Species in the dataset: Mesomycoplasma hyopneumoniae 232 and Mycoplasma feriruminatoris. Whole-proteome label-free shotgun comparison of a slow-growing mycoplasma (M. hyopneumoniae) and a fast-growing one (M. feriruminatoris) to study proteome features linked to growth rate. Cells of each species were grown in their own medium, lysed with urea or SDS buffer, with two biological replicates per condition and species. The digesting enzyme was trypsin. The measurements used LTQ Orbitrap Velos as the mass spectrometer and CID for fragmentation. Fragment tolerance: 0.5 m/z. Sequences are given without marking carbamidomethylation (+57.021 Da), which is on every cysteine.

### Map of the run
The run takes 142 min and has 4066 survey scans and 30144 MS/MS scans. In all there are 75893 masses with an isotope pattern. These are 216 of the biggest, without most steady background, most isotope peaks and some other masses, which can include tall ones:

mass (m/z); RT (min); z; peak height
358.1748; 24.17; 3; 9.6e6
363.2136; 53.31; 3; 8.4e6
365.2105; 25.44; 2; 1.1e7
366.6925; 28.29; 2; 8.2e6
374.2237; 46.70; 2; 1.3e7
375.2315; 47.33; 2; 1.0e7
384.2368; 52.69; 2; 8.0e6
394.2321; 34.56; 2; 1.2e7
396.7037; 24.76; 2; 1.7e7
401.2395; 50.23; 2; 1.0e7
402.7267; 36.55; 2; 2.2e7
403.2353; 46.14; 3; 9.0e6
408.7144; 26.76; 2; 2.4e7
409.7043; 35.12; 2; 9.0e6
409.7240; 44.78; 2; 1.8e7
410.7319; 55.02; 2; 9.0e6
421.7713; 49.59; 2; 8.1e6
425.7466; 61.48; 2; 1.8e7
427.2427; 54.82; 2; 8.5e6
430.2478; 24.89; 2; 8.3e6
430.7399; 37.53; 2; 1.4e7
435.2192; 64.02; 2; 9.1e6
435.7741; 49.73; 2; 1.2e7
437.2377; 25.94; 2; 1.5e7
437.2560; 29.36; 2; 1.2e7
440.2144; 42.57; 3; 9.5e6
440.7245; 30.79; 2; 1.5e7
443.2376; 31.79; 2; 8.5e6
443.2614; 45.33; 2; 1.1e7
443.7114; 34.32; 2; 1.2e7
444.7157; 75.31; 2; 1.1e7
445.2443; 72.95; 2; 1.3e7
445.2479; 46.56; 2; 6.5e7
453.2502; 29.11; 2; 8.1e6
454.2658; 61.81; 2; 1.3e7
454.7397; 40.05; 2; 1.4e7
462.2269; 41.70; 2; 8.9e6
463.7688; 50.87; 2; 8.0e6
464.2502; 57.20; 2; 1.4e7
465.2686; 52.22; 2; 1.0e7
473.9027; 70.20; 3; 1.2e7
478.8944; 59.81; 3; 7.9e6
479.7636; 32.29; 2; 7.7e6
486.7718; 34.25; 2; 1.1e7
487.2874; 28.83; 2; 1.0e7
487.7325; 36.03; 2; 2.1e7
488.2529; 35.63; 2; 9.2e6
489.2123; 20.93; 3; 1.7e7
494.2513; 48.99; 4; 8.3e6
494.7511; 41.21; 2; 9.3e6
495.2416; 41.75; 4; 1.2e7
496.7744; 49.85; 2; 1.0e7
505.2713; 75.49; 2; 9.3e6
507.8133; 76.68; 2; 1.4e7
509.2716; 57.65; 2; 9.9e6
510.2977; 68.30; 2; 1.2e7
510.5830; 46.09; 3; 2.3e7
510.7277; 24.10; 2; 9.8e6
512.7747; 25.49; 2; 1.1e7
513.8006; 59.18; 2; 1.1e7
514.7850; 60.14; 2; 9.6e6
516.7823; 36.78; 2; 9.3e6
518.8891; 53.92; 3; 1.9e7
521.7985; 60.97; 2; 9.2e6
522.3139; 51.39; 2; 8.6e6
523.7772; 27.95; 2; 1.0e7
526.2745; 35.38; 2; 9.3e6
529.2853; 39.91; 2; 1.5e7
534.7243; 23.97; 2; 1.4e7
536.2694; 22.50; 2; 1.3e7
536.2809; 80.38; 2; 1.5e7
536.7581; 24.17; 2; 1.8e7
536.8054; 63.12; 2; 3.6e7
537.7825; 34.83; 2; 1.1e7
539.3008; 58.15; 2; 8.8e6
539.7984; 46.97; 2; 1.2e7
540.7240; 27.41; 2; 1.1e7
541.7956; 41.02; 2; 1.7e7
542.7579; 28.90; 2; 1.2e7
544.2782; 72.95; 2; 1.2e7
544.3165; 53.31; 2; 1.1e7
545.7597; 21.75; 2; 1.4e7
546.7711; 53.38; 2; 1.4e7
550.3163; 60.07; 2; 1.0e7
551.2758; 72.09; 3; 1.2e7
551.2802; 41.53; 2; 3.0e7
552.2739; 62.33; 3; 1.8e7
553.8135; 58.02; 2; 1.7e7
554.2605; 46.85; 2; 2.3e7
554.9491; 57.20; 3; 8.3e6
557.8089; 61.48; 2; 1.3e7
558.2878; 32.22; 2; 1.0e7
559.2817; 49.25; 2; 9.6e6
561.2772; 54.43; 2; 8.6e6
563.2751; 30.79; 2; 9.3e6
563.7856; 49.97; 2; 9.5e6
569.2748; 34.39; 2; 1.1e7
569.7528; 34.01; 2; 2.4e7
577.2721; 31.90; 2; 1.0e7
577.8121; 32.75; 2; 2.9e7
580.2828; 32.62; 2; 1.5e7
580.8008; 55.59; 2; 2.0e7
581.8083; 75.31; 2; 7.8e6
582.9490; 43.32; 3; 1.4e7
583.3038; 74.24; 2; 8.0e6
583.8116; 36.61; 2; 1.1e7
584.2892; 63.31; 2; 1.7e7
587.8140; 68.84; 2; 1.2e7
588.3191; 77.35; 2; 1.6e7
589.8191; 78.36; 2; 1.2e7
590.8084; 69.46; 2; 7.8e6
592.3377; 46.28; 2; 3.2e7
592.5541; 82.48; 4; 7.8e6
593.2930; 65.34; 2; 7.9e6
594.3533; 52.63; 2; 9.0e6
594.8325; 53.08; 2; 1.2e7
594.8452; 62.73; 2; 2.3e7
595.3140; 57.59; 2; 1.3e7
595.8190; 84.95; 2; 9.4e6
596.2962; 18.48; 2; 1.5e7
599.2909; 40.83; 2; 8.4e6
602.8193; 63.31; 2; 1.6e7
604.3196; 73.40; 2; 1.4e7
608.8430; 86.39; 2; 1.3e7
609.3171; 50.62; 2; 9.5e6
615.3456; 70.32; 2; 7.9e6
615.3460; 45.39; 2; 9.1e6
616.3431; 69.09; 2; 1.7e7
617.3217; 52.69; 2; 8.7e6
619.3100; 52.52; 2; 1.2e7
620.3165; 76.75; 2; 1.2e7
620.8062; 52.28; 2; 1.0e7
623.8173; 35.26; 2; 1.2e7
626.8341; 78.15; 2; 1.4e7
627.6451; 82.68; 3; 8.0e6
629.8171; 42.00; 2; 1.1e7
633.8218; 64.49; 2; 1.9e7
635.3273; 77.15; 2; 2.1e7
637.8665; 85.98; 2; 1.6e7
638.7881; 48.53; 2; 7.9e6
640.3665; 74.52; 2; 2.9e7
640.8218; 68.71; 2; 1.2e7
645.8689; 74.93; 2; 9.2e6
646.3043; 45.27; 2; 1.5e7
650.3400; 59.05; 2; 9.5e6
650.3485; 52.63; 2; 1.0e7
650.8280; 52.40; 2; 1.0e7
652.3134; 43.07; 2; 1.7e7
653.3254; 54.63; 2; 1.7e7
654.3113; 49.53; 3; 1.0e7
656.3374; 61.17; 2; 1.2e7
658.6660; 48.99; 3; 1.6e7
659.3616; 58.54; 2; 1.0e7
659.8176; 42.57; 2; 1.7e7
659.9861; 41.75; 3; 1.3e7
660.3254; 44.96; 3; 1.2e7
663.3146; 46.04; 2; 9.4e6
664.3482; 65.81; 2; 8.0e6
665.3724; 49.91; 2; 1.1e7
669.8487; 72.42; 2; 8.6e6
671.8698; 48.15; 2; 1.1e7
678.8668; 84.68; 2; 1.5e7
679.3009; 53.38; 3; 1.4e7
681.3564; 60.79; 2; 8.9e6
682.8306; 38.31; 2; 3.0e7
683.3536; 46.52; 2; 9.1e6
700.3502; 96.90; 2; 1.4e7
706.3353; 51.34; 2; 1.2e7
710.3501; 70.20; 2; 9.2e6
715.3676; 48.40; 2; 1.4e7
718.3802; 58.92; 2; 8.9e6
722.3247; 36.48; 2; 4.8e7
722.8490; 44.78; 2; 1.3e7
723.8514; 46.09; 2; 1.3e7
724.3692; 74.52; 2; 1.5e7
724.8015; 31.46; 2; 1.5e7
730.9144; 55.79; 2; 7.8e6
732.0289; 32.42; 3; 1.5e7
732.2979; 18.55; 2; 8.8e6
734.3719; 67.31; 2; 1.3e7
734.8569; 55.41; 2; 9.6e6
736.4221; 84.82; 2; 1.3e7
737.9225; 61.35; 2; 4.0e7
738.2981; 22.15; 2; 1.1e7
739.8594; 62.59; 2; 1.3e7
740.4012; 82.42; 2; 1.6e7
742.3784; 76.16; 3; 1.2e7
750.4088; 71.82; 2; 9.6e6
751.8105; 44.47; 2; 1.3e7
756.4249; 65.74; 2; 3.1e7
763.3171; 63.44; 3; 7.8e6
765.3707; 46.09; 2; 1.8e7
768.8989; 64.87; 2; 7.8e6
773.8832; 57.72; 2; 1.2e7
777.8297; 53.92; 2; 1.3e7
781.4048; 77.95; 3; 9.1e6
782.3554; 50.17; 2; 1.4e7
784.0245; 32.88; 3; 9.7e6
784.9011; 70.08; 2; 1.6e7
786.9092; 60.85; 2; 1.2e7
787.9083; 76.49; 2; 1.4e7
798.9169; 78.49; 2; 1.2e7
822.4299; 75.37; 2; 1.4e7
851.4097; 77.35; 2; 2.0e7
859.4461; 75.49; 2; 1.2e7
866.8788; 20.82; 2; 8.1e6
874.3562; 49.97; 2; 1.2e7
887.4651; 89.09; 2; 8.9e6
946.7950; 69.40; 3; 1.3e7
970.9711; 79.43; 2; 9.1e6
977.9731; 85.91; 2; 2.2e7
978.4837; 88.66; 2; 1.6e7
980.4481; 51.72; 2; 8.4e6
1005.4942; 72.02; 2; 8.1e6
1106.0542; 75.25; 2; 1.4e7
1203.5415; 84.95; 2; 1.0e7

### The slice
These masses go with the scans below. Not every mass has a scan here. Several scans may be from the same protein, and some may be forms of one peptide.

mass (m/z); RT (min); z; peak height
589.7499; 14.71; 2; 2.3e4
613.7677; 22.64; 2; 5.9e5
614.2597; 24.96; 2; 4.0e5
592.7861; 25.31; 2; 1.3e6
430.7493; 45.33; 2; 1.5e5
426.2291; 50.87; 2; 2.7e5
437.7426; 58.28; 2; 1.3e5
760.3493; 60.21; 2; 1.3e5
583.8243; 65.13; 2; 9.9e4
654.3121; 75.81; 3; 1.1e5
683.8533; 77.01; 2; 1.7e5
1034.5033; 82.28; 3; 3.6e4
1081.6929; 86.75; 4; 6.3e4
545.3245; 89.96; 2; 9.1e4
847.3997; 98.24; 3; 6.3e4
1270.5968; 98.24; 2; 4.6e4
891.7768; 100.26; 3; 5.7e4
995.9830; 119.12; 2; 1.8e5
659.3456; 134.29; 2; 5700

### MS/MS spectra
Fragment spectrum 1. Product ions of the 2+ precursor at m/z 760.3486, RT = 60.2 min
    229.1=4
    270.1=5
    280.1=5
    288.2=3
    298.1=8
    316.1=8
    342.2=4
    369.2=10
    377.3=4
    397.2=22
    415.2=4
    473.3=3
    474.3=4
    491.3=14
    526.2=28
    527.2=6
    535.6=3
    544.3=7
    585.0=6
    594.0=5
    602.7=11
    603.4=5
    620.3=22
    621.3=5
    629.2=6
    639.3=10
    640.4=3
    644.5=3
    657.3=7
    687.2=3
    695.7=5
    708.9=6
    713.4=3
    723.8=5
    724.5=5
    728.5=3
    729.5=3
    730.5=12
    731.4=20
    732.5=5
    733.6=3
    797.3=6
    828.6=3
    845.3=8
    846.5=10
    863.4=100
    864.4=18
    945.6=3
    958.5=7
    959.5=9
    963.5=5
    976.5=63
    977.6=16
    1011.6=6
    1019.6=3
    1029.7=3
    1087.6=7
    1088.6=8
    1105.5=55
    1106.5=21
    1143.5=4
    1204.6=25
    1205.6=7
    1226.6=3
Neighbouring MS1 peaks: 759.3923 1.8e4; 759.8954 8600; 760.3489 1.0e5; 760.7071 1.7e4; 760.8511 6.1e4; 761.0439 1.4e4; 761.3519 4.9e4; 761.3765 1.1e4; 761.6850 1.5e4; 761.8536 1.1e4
Peaks accounted for:
288.2 → a2
298.1 → b2-H2O
316.1 → b2
377.3 → y3
397.2 → b3-H2O
415.2 → b3
473.3 → y4-H2O
474.3 → y4-NH3
491.3 → y4
526.2 → b4-H2O
544.3 → b4
602.7 → y10²⁺
620.3 → y5
621.3 → y5 isotope
639.3 → b5-H2O
640.4 → b5-H2O isotope
657.3 → b5
731.4 → y6-NH3
732.5 → y6-NH3 isotope
845.3 → y7-H2O
863.4 → y7
864.4 → y7 isotope
958.5 → y8-H2O
959.5 → y8-NH3
976.5 → y8
977.6 → y8 isotope
1011.6 → b8-H2O
1087.6 → y9-H2O
1105.5 → y9
1106.5 → y9 isotope
1143.5 → b9
1204.6 → y10
1205.6 → y10 isotope
1226.6 → b10-H2O
Proposed sequence: EWVELDQENTEK - very high, 99%
From: Probable transcriptional regulatory protein mhp472 (mhp472, Q9RGC3, Mesomycoplasma hyopneumoniae) (or a close relative)

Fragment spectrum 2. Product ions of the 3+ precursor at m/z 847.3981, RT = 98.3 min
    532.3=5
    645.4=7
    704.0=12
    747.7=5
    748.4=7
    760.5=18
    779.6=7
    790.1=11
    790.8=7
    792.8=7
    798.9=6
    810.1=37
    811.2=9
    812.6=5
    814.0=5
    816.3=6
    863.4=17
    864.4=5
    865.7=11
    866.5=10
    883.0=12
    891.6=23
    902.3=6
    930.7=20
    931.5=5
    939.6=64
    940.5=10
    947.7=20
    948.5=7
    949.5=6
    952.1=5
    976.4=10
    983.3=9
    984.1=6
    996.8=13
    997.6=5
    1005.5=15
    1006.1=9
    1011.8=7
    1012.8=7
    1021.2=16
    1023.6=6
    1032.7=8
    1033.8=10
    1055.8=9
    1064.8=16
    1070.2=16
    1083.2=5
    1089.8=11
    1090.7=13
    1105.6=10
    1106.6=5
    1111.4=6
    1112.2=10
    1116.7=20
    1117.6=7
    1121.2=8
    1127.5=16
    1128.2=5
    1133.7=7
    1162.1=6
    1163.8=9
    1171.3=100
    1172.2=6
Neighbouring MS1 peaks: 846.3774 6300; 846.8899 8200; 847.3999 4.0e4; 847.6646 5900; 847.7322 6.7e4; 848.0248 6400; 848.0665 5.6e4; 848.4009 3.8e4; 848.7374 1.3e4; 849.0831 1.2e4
Compared with scan 1, this peptide measures about 1020.49 Da heavier. The peaks in common include scan 1's y7, y8 and y9.
Peaks accounted for:
748.4 → y6
760.5 → y12²⁺
810.1 → b7
811.2 → b7 isotope
863.4 → y7
864.4 → y7 isotope
865.7 → y14²⁺
939.6 → y15²⁺
976.4 → y8
1021.2 → y16²⁺
1064.8 → y17²⁺
1105.6 → y9
1106.6 → y9 isotope
1121.2 → y18²⁺
Proposed sequence: AVEISYFPNEWVELDQENTEK - high, 90%
From: Probable transcriptional regulatory protein mhp472 (mhp472, Q9RGC3, Mesomycoplasma hyopneumoniae) (or a close relative)

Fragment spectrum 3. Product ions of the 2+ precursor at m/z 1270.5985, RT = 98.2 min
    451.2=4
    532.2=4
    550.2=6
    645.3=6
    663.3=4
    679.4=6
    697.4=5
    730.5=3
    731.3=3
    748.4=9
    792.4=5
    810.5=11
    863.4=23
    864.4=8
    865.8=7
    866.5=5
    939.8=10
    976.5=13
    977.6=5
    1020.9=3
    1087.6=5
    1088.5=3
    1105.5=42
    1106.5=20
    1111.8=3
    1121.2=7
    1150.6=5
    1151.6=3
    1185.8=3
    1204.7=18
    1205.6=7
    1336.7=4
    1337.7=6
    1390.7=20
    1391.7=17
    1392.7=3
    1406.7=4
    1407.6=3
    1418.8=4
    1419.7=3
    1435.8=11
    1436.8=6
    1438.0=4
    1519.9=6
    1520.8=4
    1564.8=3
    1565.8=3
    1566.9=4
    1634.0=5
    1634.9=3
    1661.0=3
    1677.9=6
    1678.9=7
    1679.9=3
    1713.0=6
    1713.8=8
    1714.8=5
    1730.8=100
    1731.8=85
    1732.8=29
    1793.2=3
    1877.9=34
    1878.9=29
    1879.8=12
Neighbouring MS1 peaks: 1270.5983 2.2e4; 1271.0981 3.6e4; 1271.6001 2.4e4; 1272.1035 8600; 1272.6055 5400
Same neutral mass as scan 2, at another charge and at about the same time. The peaks in common include scan 2's b7, y6, y7, y8, y9, y15²⁺ and y18²⁺.
Peaks accounted for:
645.3 → b6-H2O
663.3 → b6
730.5 → y6-H2O
731.3 → y6-NH3
748.4 → y6
792.4 → b7-H2O
810.5 → b7
863.4 → y7
864.4 → y7 isotope
939.8 → y15²⁺
976.5 → y8
977.6 → y8 isotope
1087.6 → y9-H2O
1105.5 → y9
1106.5 → y9 isotope
1121.2 → y18²⁺
1150.6 → b10
1151.6 → b10 isotope
1185.8 → y19²⁺
1204.7 → y10
1205.6 → y10 isotope
1336.7 → b11
1390.7 → y11
1391.7 → y11 isotope
1418.8 → b12-NH3
1419.7 → b12-NH3 isotope
1435.8 → b12
1436.8 → b12 isotope
1519.9 → y12
1520.8 → y12 isotope
1564.8 → b13
1565.8 → b13 isotope
1661.0 → b14-NH3
1677.9 → b14
1678.9 → b14 isotope
1713.0 → y14-H2O
1713.8 → y14-NH3
1714.8 → y14-NH3 isotope
1730.8 → y14
1731.8 → y14 isotope
1877.9 → y15
1878.9 → y15 isotope
Proposed sequence: AVEISYFPNEWVELDQENTEK - very high, 99%
From: Probable transcriptional regulatory protein mhp472 (mhp472, Q9RGC3, Mesomycoplasma hyopneumoniae) (or a close relative)

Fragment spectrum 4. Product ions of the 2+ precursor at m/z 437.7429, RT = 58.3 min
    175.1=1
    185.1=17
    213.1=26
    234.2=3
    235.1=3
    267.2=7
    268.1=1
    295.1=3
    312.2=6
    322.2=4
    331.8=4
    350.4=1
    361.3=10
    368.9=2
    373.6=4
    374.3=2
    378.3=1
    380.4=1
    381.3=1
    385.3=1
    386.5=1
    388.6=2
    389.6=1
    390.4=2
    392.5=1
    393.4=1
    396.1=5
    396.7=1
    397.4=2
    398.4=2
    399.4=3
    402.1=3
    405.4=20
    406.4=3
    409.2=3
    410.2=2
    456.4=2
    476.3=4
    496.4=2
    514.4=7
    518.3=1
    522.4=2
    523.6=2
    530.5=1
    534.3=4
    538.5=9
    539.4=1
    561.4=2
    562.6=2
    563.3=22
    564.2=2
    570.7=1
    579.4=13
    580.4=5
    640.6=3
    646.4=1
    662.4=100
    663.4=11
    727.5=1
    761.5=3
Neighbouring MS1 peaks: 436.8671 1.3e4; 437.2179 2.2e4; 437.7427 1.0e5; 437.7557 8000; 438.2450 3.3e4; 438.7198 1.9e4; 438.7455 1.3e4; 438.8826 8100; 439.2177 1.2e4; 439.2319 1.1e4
Peaks accounted for:
185.1 → a2
213.1 → b2
312.2 → b3
331.8 → y5²⁺
361.3 → y2
399.4 → b4
476.3 → y3
514.4 → b5
563.3 → y4
564.2 → y4 isotope
662.4 → y5
663.4 → y5 isotope
761.5 → y6
Proposed sequence: LVVSDWR - very high, 99%
From: Uncharacterized protein (mhp031, Q602B9, Mesomycoplasma hyopneumoniae)

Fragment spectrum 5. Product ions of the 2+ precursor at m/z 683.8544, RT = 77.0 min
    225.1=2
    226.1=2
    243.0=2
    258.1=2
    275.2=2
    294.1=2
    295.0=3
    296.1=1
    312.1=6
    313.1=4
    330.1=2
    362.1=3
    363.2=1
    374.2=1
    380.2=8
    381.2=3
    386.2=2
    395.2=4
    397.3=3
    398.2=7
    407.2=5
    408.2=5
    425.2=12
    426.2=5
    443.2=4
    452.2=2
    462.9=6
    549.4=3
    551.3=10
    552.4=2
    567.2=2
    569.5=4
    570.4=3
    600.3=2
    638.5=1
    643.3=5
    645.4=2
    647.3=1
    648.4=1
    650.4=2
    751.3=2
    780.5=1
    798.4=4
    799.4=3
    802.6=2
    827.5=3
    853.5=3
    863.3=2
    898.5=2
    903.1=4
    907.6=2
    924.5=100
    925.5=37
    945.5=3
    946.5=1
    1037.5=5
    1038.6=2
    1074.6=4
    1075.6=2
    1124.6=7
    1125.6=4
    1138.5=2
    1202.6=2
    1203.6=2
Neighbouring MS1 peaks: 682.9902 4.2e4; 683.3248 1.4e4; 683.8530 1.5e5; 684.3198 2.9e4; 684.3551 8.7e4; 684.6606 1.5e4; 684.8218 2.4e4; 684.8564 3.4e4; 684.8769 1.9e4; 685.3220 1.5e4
Peaks accounted for:
225.1 → b2-H2O
243.0 → b2
275.2 → y2
312.1 → b3-H2O
386.2 → y3-H2O
425.2 → b4-H2O
443.2 → b4
462.9 → y7²⁺
551.3 → y4
552.4 → y4 isotope
798.4 → b7-H2O
827.5 → y6
924.5 → y7
925.5 → y7 isotope
945.5 → b8-H2O
1037.5 → y8
1038.6 → y8 isotope
1074.6 → b9-H2O
1124.6 → y9
1125.6 → y9 isotope
1202.6 → b10-H2O
Proposed sequence: QNSIPYLFEQK - very high, 99%
From: Probable transcriptional regulatory protein mhp472 (mhp472, Q9RGC3, Mesomycoplasma hyopneumoniae) (or a close relative)

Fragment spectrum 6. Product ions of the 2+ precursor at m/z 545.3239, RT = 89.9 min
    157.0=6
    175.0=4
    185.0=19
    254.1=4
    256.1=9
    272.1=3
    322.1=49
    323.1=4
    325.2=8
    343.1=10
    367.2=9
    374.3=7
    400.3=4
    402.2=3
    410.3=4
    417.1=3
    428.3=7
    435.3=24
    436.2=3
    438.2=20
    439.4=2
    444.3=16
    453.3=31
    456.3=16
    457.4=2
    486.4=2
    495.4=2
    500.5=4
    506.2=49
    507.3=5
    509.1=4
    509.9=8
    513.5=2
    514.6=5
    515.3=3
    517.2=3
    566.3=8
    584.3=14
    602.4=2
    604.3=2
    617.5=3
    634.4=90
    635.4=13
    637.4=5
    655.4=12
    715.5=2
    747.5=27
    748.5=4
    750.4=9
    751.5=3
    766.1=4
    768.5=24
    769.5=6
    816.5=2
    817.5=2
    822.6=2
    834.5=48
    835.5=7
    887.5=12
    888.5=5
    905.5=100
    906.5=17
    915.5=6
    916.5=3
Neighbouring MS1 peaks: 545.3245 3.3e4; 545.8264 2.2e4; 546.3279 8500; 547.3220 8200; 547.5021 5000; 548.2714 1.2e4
Peaks accounted for:
175.0 → y1
185.0 → b2
256.1 → b3
322.1 → y2
325.2 → b4-H2O
343.1 → b4
374.3 → y6²⁺
428.3 → a5
435.3 → y3
436.2 → y3 isotope
438.2 → b5-H2O
439.4 → b5-H2O isotope
444.3 → y8-H2O²⁺
453.3 → y8²⁺
456.3 → b5
457.4 → b5 isotope
506.2 → y4
507.3 → y4 isotope
509.9 → y9²⁺
566.3 → b6-H2O
584.3 → b6
634.4 → y5
635.4 → y5 isotope
637.4 → b7-H2O
655.4 → b7
747.5 → y6
748.5 → y6 isotope
750.4 → b8-H2O
768.5 → b8
769.5 → b8 isotope
816.5 → y7-H2O
834.5 → y7
835.5 → y7 isotope
887.5 → y8-H2O or a9
905.5 → y8
906.5 → y8 isotope
915.5 → b9
916.5 → b9 isotope
Proposed sequence: AIASLQALFR - very high, 99%
From: Probable transcriptional regulatory protein mhp472 (mhp472, Q9RGC3, Mesomycoplasma hyopneumoniae) (or a close relative)

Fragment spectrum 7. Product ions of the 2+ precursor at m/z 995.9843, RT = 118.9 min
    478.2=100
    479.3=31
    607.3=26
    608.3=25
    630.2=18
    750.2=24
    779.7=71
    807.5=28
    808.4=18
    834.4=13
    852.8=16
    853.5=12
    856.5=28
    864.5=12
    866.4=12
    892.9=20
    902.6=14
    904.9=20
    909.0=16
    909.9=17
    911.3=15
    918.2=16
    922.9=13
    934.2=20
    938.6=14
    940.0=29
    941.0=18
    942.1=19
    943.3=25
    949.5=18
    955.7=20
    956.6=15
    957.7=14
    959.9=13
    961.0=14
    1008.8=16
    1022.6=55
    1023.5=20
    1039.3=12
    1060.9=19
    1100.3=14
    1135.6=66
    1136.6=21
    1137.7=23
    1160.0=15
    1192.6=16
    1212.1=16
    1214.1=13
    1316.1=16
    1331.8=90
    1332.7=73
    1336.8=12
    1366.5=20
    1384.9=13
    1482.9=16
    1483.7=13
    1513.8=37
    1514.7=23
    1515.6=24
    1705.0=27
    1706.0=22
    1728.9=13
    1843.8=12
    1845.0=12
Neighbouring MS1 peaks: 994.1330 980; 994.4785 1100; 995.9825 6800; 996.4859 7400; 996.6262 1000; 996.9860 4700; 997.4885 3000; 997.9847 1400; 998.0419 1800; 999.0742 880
Peaks accounted for: no ion series assigned
Proposed sequence: unknown

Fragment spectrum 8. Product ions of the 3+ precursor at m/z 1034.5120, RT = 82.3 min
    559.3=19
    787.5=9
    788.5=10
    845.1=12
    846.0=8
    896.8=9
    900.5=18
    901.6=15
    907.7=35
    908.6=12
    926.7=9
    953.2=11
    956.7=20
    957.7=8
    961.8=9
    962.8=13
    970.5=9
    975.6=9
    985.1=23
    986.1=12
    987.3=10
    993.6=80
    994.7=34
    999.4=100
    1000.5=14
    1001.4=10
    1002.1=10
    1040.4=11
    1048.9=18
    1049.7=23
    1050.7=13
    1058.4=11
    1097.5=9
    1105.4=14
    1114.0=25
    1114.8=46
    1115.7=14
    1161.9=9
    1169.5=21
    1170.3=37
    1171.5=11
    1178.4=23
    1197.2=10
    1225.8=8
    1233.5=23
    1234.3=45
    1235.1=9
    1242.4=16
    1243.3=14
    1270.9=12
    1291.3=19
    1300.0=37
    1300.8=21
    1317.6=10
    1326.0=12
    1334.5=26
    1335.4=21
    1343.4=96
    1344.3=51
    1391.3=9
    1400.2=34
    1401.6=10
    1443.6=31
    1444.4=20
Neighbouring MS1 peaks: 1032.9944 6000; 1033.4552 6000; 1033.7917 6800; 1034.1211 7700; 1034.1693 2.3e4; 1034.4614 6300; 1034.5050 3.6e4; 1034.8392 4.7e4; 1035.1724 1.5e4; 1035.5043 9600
Peaks accounted for: no ion series assigned
Proposed sequence: no confident match

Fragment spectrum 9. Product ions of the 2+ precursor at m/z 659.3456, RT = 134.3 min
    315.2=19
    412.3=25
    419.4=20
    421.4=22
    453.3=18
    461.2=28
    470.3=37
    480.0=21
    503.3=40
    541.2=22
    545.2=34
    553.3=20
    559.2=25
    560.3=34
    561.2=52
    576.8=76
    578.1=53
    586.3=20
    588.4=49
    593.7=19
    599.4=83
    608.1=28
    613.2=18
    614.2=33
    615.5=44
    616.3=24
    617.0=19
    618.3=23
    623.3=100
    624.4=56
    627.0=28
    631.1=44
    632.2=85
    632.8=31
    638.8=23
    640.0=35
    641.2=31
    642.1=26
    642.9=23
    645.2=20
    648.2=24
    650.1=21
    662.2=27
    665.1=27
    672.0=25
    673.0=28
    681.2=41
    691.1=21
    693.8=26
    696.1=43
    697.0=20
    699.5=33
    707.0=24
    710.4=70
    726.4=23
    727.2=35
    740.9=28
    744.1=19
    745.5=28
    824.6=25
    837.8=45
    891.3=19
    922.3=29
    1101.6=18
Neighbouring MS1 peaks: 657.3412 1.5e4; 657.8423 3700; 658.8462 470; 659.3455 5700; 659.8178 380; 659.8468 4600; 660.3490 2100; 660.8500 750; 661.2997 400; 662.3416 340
Peaks accounted for: no ion series assigned
Proposed sequence: no peptide assigned

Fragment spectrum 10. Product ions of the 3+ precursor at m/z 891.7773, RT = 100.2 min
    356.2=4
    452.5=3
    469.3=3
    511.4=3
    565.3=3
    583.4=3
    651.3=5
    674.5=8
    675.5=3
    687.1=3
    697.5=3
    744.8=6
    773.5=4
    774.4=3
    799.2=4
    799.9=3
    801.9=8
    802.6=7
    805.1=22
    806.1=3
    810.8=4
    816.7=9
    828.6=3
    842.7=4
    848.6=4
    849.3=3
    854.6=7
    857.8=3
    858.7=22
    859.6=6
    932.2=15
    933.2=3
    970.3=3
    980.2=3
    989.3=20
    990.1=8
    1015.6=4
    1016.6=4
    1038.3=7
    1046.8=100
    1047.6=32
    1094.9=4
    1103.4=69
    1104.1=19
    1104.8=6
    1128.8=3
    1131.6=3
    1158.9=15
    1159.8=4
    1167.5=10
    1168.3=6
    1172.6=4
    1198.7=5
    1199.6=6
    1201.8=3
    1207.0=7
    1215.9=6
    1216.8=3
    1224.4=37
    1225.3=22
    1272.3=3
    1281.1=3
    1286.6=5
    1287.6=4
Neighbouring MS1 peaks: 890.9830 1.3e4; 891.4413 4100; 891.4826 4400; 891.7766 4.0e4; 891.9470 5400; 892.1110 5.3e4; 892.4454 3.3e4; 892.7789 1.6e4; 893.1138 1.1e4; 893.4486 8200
Peaks accounted for:
356.2 → y3-H2O
469.3 → b4
511.4 → y4
674.5 → y5
675.5 → y5 isotope
697.5 → b6
801.9 → y13²⁺
816.7 → y20³⁺
858.7 → y14²⁺
932.2 → y15²⁺
989.3 → y16²⁺
1015.6 → y8
1046.8 → y17²⁺
1103.4 → y18²⁺
1167.5 → y19²⁺
1224.4 → y20²⁺
Proposed sequence: ILNQIDNFLDDEDIQNVYHNLK - very high, 99%
From: Probable transcriptional regulatory protein mhp472 (mhp472, Q9RGC3, Mesomycoplasma hyopneumoniae) (or a close relative)

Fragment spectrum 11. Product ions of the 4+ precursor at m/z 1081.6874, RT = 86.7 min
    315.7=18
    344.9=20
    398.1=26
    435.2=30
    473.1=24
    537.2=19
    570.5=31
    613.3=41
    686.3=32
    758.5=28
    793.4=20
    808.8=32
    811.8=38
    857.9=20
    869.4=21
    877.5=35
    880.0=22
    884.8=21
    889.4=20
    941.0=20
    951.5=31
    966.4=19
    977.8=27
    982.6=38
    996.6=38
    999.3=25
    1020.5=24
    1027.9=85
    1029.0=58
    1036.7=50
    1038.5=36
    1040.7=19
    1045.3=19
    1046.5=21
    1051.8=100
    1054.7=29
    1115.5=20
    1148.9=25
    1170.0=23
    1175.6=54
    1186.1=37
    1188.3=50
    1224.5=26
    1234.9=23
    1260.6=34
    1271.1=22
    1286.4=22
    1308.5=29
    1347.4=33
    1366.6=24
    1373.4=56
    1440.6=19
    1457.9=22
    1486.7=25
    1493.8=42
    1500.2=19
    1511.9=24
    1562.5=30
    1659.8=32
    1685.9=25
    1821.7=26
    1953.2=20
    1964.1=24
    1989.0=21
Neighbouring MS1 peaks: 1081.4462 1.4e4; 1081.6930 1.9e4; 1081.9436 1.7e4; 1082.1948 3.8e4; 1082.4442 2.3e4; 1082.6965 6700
Peaks accounted for: no ion series assigned
Proposed sequence: unassigned

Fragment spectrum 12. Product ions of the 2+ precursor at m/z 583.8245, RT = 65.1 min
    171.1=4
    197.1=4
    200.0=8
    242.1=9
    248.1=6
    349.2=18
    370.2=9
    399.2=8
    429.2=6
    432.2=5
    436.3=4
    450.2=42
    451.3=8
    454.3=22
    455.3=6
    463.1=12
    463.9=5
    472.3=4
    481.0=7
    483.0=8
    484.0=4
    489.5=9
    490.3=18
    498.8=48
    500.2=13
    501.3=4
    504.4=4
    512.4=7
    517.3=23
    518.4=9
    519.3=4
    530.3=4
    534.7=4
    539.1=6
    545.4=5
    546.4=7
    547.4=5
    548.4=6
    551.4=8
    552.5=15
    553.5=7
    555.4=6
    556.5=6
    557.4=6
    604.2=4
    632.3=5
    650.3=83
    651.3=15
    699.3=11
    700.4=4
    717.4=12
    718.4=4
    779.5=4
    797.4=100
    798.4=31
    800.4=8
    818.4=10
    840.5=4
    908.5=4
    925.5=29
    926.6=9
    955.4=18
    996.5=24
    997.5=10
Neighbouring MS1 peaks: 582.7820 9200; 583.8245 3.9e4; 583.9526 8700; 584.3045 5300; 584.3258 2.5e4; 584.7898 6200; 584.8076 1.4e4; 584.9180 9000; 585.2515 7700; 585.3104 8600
Peaks accounted for:
171.1 → b2
242.1 → b3
248.1 → y2
349.2 → y3
370.2 → b4
399.2 → y7²⁺
432.2 → y4-H2O
450.2 → y4
451.3 → y4 isotope
454.3 → y8-H2O²⁺
463.1 → y8²⁺
498.8 → y9²⁺
500.2 → b5-NH3
501.3 → b5-NH3 isotope
517.3 → b5
518.4 → b5 isotope
545.4 → y5-H2O
555.4 → y10²⁺
604.2 → b6
632.3 → y6-H2O
650.3 → y6
651.3 → y6 isotope
699.3 → b7-H2O
717.4 → b7
718.4 → b7 isotope
797.4 → y7
798.4 → y7 isotope
800.4 → b8-H2O
818.4 → b8
908.5 → y8-NH3
925.5 → y8
926.6 → y8 isotope
996.5 → y9
997.5 → y9 isotope
Proposed sequence: GLAQFSITTTK - very high, 99%

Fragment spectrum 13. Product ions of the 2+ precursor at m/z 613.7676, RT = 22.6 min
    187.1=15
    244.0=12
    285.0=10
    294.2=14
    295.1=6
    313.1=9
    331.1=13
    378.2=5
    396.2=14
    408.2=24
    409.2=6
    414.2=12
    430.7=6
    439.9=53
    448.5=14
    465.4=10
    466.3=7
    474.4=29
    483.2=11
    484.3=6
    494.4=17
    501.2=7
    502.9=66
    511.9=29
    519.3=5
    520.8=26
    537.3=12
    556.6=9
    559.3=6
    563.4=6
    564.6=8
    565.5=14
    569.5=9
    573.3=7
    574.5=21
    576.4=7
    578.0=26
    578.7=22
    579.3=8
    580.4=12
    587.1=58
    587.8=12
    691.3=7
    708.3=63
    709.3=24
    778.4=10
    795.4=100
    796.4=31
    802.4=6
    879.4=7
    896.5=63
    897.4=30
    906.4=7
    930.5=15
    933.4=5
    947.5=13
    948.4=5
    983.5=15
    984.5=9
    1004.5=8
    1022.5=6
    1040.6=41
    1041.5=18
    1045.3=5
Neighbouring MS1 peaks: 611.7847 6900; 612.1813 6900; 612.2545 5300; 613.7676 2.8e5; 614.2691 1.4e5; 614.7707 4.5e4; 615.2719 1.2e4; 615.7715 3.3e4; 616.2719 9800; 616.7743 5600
Peaks accounted for:
187.1 → b2
244.0 → b3
294.2 → y2
313.1 → b4-H2O
331.1 → b4
408.2 → y3
409.2 → y3 isotope
414.2 → b5-H2O
439.9 → y8-H2O²⁺
501.2 → b6-H2O
520.8 → y10²⁺
537.3 → y4
691.3 → y6-NH3
708.3 → y6
709.3 → y6 isotope
795.4 → y7
796.4 → y7 isotope
802.4 → b9-NH3
879.4 → y8-NH3
896.5 → y8
897.4 → y8 isotope
933.4 → b10
983.5 → y9
984.5 → y9 isotope
1022.5 → y10-H2O
1040.6 → y10
1041.5 → y10 isotope
Proposed sequence: GEGSTSNGENFK - very high, 99%
From: Probable transcriptional regulatory protein mhp472 (mhp472, Q9RGC3, Mesomycoplasma hyopneumoniae) (or a close relative)

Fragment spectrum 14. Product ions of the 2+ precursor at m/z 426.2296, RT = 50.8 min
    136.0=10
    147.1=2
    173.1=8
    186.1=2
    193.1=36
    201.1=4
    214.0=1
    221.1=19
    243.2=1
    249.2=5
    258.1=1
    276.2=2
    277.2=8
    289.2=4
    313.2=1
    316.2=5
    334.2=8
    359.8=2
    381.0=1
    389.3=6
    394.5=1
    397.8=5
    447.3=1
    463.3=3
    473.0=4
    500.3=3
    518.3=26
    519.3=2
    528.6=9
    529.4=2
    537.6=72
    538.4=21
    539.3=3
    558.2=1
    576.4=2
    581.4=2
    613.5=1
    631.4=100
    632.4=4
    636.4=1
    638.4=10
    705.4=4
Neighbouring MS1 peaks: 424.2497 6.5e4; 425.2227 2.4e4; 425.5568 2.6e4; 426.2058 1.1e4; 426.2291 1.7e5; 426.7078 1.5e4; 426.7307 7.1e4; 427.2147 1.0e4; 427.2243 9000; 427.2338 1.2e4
Peaks accounted for:
136.0 → immonium Y
193.1 → a2
221.1 → b2
276.2 → y2
334.2 → b3
389.3 → y3
397.8 → y6²⁺
463.3 → b4
500.3 → y4-H2O
518.3 → y4
519.3 → y4 isotope
631.4 → y5
632.4 → y5 isotope
705.4 → b6
Proposed sequence: GYLEIEK - very high, 99%
From: Probable transcriptional regulatory protein mhp472 (mhp472, Q9RGC3, Mesomycoplasma hyopneumoniae) (or a close relative)

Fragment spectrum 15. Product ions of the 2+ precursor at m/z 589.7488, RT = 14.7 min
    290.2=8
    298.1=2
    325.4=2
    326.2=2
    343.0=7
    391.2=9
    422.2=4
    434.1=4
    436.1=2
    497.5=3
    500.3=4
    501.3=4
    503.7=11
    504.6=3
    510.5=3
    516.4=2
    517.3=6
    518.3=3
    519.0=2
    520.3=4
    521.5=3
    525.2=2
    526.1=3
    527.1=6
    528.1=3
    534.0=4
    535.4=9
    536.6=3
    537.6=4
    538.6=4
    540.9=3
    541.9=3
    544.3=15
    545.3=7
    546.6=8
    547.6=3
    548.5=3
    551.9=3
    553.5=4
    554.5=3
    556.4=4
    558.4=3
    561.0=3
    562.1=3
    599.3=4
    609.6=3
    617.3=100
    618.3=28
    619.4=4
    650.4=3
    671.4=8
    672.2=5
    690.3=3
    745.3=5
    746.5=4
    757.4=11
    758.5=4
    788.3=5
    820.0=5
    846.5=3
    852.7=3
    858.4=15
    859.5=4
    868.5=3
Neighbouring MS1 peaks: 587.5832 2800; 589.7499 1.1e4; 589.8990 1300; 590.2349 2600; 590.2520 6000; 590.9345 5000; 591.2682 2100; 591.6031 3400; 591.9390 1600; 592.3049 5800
Peaks accounted for: no ion series assigned
Proposed sequence: no peptide assigned

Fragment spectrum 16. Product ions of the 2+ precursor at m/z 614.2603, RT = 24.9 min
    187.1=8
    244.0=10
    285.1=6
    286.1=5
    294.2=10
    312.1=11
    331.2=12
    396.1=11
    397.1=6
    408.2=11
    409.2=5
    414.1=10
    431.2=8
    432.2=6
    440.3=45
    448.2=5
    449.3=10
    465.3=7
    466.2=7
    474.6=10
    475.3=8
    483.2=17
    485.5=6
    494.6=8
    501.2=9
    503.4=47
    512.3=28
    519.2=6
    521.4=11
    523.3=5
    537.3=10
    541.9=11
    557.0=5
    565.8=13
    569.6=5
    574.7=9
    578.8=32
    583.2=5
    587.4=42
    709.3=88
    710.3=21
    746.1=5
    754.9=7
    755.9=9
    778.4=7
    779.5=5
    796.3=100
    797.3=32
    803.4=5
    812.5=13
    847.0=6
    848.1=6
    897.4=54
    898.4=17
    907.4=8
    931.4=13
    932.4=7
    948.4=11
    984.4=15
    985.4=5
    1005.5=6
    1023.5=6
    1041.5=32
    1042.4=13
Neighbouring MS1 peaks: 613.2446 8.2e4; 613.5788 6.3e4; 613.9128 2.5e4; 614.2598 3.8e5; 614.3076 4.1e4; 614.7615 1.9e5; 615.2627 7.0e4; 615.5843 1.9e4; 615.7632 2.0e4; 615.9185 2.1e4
Compared with scan 13, this peptide measures about 0.99 Da heavier. Recurring here: that scan's b2, b3, b4, y2, y3 and y4.
Peaks accounted for:
187.1 → b2
244.0 → b3
294.2 → y2
331.2 → b4
408.2 → y3
414.1 → b5-H2O
432.2 → b5
440.3 → y8-H2O²⁺
449.3 → y8²⁺
501.2 → b6-H2O
512.3 → y10-H2O²⁺
519.2 → b6
521.4 → y10²⁺
537.3 → y4
709.3 → y6
710.3 → y6 isotope
778.4 → y7-H2O
796.3 → y7
797.3 → y7 isotope
897.4 → y8
898.4 → y8 isotope
984.4 → y9
985.4 → y9 isotope
1023.5 → y10-H2O
1041.5 → y10
1042.4 → y10 isotope
Proposed sequence: GEGSTSN[+0.9840]GENFK - high, 90%
From: Probable transcriptional regulatory protein mhp472 (mhp472, Q9RGC3, Mesomycoplasma hyopneumoniae) (or a close relative)

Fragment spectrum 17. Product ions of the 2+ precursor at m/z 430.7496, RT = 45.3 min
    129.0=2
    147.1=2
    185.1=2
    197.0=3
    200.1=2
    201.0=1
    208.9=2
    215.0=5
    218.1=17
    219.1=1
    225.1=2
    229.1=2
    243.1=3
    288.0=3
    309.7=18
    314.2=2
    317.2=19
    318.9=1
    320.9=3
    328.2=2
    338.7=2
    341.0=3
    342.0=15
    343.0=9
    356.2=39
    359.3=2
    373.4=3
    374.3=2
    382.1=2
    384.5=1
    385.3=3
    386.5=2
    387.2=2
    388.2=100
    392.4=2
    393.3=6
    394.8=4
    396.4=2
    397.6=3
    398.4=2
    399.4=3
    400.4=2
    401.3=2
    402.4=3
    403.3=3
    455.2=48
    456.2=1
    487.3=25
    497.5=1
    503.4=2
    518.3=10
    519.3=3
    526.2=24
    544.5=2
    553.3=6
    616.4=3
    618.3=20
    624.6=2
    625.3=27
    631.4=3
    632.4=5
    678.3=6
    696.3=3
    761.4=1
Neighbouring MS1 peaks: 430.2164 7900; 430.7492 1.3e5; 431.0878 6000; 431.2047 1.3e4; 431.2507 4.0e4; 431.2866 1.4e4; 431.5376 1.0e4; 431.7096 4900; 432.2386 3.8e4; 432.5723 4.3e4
Peaks accounted for:
218.1 → y2
225.1 → b2-H2O
243.1 → b2
309.7 → y6²⁺
317.2 → y3
356.2 → b3-H2O
388.2 → y4
455.2 → b4-H2O
456.2 → b4-H2O isotope
487.3 → y5
526.2 → b5-H2O
618.3 → y6
625.3 → b6-H2O
696.3 → b7-H2O
Proposed sequence: EIMVAVAK - high, 95%
From: Probable transcriptional regulatory protein mhp472 (mhp472, Q9RGC3, Mesomycoplasma hyopneumoniae) (or a close relative)

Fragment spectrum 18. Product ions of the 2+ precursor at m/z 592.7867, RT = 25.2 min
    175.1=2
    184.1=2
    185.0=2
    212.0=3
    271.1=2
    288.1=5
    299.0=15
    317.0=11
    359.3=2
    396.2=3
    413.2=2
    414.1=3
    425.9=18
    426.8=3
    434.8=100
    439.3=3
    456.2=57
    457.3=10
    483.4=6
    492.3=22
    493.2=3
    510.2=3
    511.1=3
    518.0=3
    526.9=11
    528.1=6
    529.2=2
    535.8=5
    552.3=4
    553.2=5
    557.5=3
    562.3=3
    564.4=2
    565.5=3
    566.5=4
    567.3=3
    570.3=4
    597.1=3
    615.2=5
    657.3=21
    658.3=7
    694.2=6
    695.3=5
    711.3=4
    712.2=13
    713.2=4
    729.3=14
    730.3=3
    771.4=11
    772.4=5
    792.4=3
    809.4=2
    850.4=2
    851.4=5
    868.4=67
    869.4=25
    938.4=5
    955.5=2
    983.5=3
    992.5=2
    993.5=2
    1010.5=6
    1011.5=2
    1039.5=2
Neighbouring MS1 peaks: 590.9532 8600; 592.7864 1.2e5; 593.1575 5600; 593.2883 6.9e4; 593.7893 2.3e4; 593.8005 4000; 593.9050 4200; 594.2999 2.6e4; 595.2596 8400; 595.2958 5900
Peaks accounted for:
175.1 → y1
184.1 → b3-H2O
271.1 → y2-NH3
288.1 → y2
299.0 → b4-H2O
317.0 → b4
359.3 → y3
396.2 → b5-H2O
414.1 → b5
425.9 → y8-H2O²⁺
434.8 → y8²⁺
439.3 → y4-NH3
456.2 → y4
457.3 → y4 isotope
492.3 → y9²⁺
510.2 → b6-H2O
526.9 → y10-H2O²⁺
528.1 → b6
529.2 → b6 isotope
535.8 → y10²⁺
552.3 → y5-H2O
553.2 → y5-NH3
564.4 → y11²⁺
570.3 → y5
597.1 → b7-H2O
615.2 → b7
657.3 → y6
658.3 → y6 isotope
711.3 → b8-H2O
712.2 → b8-NH3
713.2 → b8-NH3 isotope
729.3 → b8
730.3 → b8 isotope
771.4 → y7
772.4 → y7 isotope
850.4 → y8-H2O
851.4 → y8-NH3
868.4 → y8
869.4 → y8 isotope
983.5 → y9
1010.5 → b11
1011.5 → b11 isotope
Proposed sequence: GGSDPNSNPALR - very high, 99%
From: Probable transcriptional regulatory protein mhp472 (mhp472, Q9RGC3, Mesomycoplasma hyopneumoniae) (or a close relative)

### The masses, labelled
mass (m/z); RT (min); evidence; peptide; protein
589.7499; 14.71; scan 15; unknown; -
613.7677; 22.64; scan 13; GEGSTSNGENFK; mhp472 (or a close relative)
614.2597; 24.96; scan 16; GEGSTSN[+0.9840]GENFK; mhp472 (or a close relative)
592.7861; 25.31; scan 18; GGSDPNSNPALR; mhp472 (or a close relative)
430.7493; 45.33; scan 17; EIMVAVAK; mhp472 (or a close relative)
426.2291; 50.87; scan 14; GYLEIEK; mhp472 (or a close relative)
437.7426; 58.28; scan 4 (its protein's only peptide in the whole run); LVVSDWR; mhp031 (rests on one peptide)
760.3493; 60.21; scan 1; EWVELDQENTEK; mhp472 (or a close relative)
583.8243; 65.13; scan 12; GLAQFSITTTK; -
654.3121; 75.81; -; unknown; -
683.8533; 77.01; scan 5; QNSIPYLFEQK; mhp472 (or a close relative)
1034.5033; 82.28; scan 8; unknown; -
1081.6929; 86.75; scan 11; unknown; -
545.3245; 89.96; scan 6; AIASLQALFR; mhp472 (or a close relative)
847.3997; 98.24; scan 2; AVEISYFPNEWVELDQENTEK; mhp472 (or a close relative)
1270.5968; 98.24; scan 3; AVEISYFPNEWVELDQENTEK; mhp472 (or a close relative)
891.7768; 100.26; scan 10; ILNQIDNFLDDEDIQNVYHNLK; mhp472 (or a close relative)
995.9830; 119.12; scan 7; unknown; -
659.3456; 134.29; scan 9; unknown; -

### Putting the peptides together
- Scans 1, 2, 3, 5, 6, 10, 13, 14, 16, 17 and 18: 9 peptides of Probable transcriptional regulatory protein mhp472 (mhp472, Q9RGC3, Mesomycoplasma hyopneumoniae). These scans cover residues 31-50, 73-84, 110-119, 128-145 and 198-240 of its 242 residues. Each could also come from a close relative.